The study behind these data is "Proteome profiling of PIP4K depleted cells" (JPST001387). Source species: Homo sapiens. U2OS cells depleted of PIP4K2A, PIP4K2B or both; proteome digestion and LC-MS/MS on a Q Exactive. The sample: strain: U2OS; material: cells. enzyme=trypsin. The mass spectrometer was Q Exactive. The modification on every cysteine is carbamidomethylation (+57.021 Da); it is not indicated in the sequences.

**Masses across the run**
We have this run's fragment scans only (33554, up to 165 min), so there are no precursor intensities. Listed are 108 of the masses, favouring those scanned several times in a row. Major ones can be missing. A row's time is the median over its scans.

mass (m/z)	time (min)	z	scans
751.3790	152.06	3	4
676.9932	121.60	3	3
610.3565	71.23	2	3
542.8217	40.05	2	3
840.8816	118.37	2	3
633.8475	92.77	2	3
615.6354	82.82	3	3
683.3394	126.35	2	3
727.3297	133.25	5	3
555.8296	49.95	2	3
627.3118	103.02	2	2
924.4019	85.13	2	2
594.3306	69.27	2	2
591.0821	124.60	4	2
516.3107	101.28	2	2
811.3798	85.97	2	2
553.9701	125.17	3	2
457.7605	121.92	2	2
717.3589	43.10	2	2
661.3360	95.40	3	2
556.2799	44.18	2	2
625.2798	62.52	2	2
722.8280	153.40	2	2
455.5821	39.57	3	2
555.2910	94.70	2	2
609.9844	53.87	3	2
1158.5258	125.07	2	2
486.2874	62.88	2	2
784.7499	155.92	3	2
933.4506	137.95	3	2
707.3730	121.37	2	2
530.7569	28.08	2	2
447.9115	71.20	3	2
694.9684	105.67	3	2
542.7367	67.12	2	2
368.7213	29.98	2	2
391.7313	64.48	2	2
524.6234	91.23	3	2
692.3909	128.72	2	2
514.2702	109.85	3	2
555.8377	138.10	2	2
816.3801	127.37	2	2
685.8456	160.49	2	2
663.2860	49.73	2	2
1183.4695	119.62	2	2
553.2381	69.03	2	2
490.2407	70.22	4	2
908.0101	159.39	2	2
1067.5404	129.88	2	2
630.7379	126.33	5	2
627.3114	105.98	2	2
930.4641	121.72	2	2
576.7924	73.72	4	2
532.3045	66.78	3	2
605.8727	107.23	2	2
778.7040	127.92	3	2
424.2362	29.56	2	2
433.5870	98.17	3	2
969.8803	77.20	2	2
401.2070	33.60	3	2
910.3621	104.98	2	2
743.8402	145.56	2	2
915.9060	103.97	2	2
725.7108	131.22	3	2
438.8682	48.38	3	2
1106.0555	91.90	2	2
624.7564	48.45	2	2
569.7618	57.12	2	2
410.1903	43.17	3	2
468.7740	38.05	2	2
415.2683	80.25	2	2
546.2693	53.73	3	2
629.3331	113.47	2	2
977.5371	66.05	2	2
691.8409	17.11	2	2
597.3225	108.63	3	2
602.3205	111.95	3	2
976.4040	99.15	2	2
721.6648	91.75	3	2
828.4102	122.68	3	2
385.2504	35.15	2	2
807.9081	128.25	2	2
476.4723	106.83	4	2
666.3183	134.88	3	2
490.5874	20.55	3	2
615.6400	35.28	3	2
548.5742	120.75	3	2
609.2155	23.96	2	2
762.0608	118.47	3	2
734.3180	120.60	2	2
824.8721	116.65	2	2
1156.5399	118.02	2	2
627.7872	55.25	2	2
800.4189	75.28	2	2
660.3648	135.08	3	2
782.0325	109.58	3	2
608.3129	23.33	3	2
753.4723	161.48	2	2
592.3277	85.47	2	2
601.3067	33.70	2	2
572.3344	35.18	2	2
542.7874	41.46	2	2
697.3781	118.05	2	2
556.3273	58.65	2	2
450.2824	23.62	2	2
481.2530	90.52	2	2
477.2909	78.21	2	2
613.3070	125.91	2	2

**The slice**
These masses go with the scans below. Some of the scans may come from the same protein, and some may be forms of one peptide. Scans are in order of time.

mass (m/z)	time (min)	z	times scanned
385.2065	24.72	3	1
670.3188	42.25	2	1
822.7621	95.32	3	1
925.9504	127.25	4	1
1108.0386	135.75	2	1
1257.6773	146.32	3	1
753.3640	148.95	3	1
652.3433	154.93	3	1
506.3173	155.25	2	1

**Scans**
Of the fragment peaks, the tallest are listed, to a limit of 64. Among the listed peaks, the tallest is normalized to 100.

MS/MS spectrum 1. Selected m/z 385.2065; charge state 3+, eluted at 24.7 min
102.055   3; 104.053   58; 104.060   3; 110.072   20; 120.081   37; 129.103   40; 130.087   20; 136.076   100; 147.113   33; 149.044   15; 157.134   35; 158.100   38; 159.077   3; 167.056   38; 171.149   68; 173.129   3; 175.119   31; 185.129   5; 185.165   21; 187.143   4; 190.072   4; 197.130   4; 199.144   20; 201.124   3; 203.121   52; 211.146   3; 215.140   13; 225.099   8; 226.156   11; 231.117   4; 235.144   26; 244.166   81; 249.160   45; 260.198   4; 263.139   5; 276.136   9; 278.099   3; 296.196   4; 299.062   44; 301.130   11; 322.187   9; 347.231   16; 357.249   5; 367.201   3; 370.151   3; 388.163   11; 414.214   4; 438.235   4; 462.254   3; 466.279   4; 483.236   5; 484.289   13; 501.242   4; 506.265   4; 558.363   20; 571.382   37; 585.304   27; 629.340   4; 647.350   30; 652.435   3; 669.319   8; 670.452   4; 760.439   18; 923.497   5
Call: MVYIYHSLK
Confidence in the match: 99%
Protein: Ribosomal oxygenase 2 (RIOX2, Q8IUF8)
Assigned peaks: y1 (147.113), y2 (260.198), y3 (347.231), y4 (484.289), y5 (647.350), y6 (760.439), y7 (923.497), y7^2 (462.254), b2 (231.117), y1-H2O (129.103), y1-NH3 (130.087), y4-H2O (466.279), y5-H2O (629.340), a2 (203.121), internal YHS-H2O (370.151), internal YHS (388.163), internal IYH (414.214), immonium M (104.053), immonium H (110.072), immonium Y (136.076)

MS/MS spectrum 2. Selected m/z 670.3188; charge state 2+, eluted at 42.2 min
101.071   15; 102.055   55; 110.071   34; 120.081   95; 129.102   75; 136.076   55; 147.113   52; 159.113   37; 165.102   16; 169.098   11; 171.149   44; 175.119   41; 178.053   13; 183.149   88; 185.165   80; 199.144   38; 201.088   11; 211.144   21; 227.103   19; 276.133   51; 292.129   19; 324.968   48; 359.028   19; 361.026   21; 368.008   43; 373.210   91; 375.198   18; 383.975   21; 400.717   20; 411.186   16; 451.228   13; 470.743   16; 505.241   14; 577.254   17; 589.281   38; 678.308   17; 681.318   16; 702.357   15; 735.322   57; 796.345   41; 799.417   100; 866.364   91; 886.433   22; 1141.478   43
Call: VVFQMGTSDAER
Confidence in the match: 99%
Protein: tRNA-dihydrouridine(20) synthase [NAD(P)+]-like (DUS2, Q9NX74)
Assigned peaks: y1 (175.119), y3 (375.198), y5 (577.254), y6 (678.308), y7 (735.322), y8 (866.364), y10 (1141.478), b2 (199.144), a2 (171.149), immonium Q (101.071), immonium E (102.055), immonium F (120.081)

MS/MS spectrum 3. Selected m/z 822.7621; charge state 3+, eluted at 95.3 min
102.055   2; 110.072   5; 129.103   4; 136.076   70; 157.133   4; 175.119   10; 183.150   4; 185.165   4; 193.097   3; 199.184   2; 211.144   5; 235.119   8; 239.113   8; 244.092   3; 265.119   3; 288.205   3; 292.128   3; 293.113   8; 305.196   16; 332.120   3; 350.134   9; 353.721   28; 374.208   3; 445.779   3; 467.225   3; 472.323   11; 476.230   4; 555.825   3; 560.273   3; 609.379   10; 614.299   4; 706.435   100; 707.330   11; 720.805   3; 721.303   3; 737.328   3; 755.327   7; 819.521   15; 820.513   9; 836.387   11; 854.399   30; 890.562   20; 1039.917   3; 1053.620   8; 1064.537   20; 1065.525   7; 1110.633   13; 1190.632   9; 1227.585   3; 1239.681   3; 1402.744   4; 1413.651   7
Call: SGDGVTHTVPIYEGYALPHAILR
Confidence in the match: 99%
Protein: Actin, cytoplasmic 2 (ACTG1, P63261) (or a close relative)
Assigned peaks: y1 (175.119), y2 (288.205), y4 (472.323), y5 (609.379), y5^2 (305.196), y6 (706.435), y6^2 (353.721), y7 (819.521), y8 (890.562), y8^2 (445.779), y9 (1053.620), y10 (1110.633), y10^2 (555.825), y11 (1239.681), y12 (1402.744), b8 (755.327), b9 (854.399), b10^2 (476.230), b11 (1064.537), b12 (1227.585), b12^2 (614.299), b14 (1413.651), b14^2 (707.330), b8-H2O (737.328), b9-H2O (836.387), b10-H2O^2 (467.225), internal PI-CO (183.150), internal PI (211.144), internal PH (235.119), internal TH (239.113), internal YE-CO (265.119), internal GYA (292.128), internal YE (293.113), internal YEG (350.134), internal PIY (374.208), internal PIYEG (560.273), immonium E (102.055), immonium H (110.072), immonium Y (136.076)

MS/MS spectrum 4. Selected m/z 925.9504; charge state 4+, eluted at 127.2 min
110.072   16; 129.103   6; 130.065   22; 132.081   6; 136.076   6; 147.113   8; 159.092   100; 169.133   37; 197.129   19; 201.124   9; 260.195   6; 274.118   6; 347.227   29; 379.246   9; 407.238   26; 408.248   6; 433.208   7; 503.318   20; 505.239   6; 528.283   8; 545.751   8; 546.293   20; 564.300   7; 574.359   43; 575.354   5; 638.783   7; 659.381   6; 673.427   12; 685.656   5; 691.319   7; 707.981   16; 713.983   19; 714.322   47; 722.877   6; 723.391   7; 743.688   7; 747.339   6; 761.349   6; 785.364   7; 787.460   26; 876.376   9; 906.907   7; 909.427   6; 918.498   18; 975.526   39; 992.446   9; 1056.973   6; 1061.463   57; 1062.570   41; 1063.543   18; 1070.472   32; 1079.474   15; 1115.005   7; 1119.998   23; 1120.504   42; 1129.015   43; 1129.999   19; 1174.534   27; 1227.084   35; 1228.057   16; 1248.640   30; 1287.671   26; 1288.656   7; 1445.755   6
Call: LGVHPLSCHGW[Dioxidation]VLGEHGDSSVPVWSGMNVAGVSLK
Confidence in the match: 30%
Protein: L-lactate dehydrogenase A chain (LDHA, P00338), if the peptide is right
Assigned peaks: y1 (147.113), y2 (260.195), y3 (347.227), y5 (503.318), y6 (574.359), y7 (673.427), y8 (787.460), y9 (918.498), y10 (975.526), y11 (1062.570), y12 (1248.640), y14^2 (722.877), b4 (407.238), b18^2 (992.446), b20^2 (1079.474), b21^2 (1129.015), b22^3 (785.364), b23^2 (1227.084), b25^3 (909.427), y1-H2O (129.103), b20-H2O^2 (1070.472), a4 (379.246), internal VP-CO (169.133), internal VP (197.129), internal LS (201.124), internal WS (274.118), immonium H (110.072), immonium W (159.092)

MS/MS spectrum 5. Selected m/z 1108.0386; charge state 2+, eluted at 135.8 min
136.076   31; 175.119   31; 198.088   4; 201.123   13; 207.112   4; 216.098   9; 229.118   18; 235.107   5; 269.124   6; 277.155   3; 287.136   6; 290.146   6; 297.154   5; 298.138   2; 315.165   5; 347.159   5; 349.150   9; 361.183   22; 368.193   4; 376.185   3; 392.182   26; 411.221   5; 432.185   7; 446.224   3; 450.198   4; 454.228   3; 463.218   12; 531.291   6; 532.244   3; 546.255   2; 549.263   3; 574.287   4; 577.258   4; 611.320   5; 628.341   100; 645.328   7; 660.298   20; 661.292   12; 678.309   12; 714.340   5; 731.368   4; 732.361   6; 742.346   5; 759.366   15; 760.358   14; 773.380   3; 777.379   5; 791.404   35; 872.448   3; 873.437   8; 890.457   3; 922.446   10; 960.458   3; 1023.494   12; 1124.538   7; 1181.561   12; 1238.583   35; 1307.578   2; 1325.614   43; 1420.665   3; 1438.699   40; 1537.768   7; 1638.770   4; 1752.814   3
Call: DLYANTVLSGGTTMYPGIADR
Confidence in the match: 99%
Protein: Actin, cytoplasmic 2 (ACTG1, P63261) (or a close relative)
Assigned peaks: y1 (175.119), y2 (290.146), y3 (361.183), y5 (531.291), y6 (628.341), y7 (791.404), y8 (922.446), y9 (1023.494), y10 (1124.538), y11 (1181.561), y12 (1238.583), y13 (1325.614), y14 (1438.699), y15 (1537.768), b2 (229.118), b3 (392.182), b4 (463.218), b5 (577.258), b6 (678.309), b7 (777.379), b8 (890.457), y6-NH3 (611.320), b6-H2O (660.298), b7-H2O (759.366), b7-NH3 (760.358), b8-H2O (872.448), b8-NH3 (873.437), b9-NH3 (960.458), a2 (201.123), a5 (549.263), internal NT-H2O (198.088), internal YA-CO (207.112), internal NT (216.098), internal YA (235.107), internal ANT-H2O (269.124), internal LY (277.155), internal ANT (287.136), internal NTV-H2O (297.154), internal NTV (315.165), internal YAN (349.150), internal YANT (450.198), internal PGIAD (454.228), immonium Y (136.076)

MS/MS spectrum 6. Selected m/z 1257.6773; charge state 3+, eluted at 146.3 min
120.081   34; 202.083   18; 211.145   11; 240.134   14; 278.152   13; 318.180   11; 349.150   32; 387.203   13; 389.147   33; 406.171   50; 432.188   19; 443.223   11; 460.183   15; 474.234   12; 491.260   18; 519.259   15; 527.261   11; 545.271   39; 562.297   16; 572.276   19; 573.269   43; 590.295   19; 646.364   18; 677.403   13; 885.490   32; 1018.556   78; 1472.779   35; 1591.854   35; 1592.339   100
Call: NSFGLAPAAPLQVHAPLSPNQTVEISLPLSTVGSVMK
Confidence in the match: 60%
Protein: AP-1 complex subunit beta-1 (AP1B1, Q10567), if the peptide is right
Assigned peaks: y2 (278.152), y10 (1018.556), b2 (202.083), b3 (349.150), b4 (406.171), b5 (519.259), b6 (590.295), b4-NH3 (389.147), b6-H2O (572.276), b6-NH3 (573.269), a5 (491.260), a6 (562.297), internal PL (211.145), internal APA (240.134), internal FGL (318.180), internal NQTV (443.223), internal PLQVHA (646.364), immonium F (120.081)

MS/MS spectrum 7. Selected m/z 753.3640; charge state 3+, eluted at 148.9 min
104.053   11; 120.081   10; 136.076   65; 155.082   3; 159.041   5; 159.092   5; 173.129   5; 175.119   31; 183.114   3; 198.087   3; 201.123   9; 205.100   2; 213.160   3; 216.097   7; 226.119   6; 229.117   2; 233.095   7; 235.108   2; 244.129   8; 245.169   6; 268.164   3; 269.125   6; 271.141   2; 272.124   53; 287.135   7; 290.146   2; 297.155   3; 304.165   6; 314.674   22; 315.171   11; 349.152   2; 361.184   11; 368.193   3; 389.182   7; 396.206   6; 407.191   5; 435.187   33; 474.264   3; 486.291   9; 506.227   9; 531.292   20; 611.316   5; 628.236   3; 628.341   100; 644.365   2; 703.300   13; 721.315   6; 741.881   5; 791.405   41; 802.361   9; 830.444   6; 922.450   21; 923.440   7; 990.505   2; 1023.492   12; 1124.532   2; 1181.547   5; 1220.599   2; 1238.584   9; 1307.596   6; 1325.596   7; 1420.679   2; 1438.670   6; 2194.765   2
Relative to scan 5, the neutral mass is about 43.01 Da heavier. Shared peaks include that scan's y3, y5, y6, y7, y8, y9, y10 and y12. Shifted by that mass: scan 5's b2 to 272.124, b3 to 435.187, b4 to 506.227, b6 to 721.315.
Call: [Carbamyl]-DLYANTVLSGGTTMYPGIADR
Confidence in the match: 90%
Protein: Actin, cytoplasmic 2 (ACTG1, P63261) (or a close relative)
Assigned peaks: y1 (175.119), y2 (290.146), y3 (361.184), y4 (474.264), y5 (531.292), y6 (628.341), y6^2 (314.674), y7 (791.405), y7^2 (396.206), y8 (922.450), y9 (1023.492), y10 (1124.532), y12 (1238.584), b1 (159.041), b2 (272.124), b3 (435.187), b4 (506.227), b6 (721.315), y6-NH3 (611.316), y13-H2O (1307.596), y14-H2O (1420.679), b6-H2O (703.300), a2 (244.129), a3 (407.191), internal PG (155.082), internal TV-CO (173.129), internal TV-H2O (183.114), internal NT-H2O (198.087), internal TV (201.123), internal TM-CO (205.100), internal VL (213.160), internal NT (216.097), internal TM (233.095), internal YA (235.108), internal PGI (268.164), internal ANT-H2O (269.125), internal ANT (287.135), internal YAN (349.152), immonium M (104.053), immonium Y (136.076)

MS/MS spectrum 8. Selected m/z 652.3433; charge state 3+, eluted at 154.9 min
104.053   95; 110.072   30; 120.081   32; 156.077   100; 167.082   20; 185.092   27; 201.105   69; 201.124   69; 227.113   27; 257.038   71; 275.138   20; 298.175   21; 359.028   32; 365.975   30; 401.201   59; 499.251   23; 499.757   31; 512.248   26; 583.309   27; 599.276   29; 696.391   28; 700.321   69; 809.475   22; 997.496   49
Call: LATDLLSLMPSLTSGEVAH
Confidence in the match: 90%
Protein: FAST kinase domain-containing protein 4 (TBRG4, Q969Z0)
Assigned peaks: y1 (156.077), y2 (227.113), y5 (512.248), y6 (599.276), y7 (700.321), y10 (997.496), y10^2 (499.251), b4 (401.201), b7-H2O (696.391), b8-H2O (809.475), internal PS-H2O (167.082), internal PS (185.092), internal LS (201.124), internal PSL (298.175), immonium M (104.053), immonium H (110.072)

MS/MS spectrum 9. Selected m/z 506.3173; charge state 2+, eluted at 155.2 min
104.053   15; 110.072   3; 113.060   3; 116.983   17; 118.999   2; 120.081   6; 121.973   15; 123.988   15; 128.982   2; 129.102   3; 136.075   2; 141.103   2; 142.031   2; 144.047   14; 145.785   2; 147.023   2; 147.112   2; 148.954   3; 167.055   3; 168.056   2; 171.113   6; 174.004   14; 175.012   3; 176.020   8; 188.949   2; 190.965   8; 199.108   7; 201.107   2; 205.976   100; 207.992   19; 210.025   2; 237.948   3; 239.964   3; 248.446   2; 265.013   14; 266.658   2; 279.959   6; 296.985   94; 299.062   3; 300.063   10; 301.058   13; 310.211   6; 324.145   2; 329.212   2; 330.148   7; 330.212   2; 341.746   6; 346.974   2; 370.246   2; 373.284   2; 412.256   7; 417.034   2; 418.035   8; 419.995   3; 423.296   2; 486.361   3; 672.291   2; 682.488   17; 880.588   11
Call: MPTPVILLK
Confidence in the match: 90%
Protein: T-complex protein 1 subunit eta (CCT7, Q99832)
Assigned peaks: y1 (147.112), y3 (373.284), y4 (486.361), y6 (682.488), y6^2 (341.746), y8 (880.588), b3 (330.148), y1-H2O (129.102), a2 (201.107), immonium M (104.053)

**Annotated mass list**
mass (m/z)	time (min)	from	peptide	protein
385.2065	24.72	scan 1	MVYIYHSLK	RIOX2
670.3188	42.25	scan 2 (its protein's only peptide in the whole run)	VVFQMGTSDAER	DUS2 (rests on one peptide)
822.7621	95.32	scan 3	SGDGVTHTVPIYEGYALPHAILR	ACTG1 (or a close relative)
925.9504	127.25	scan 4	LGVHPLSCHGW[Dioxidation]VLGEHGDSSVPVWSGMNVAGVSLK (only a guess)	LDHA, if the peptide is right
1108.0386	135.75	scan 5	DLYANTVLSGGTTMYPGIADR	ACTG1 (or a close relative)
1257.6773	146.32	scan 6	NSFGLAPAAPLQVHAPLSPNQTVEISLPLSTVGSVMK (uncertain)	AP1B1, if the peptide is right
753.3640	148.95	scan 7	[Carbamyl]-DLYANTVLSGGTTMYPGIADR	ACTG1 (or a close relative)
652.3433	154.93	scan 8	LATDLLSLMPSLTSGEVAH	TBRG4
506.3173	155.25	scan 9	MPTPVILLK	CCT7

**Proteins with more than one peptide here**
- Scans 3, 5 and 7: 2 peptides of Actin, cytoplasmic 2 (ACTG1, P63261). These scans cover residues 155-177 and 292-312 of its 375 residues. Each could also come from a close relative.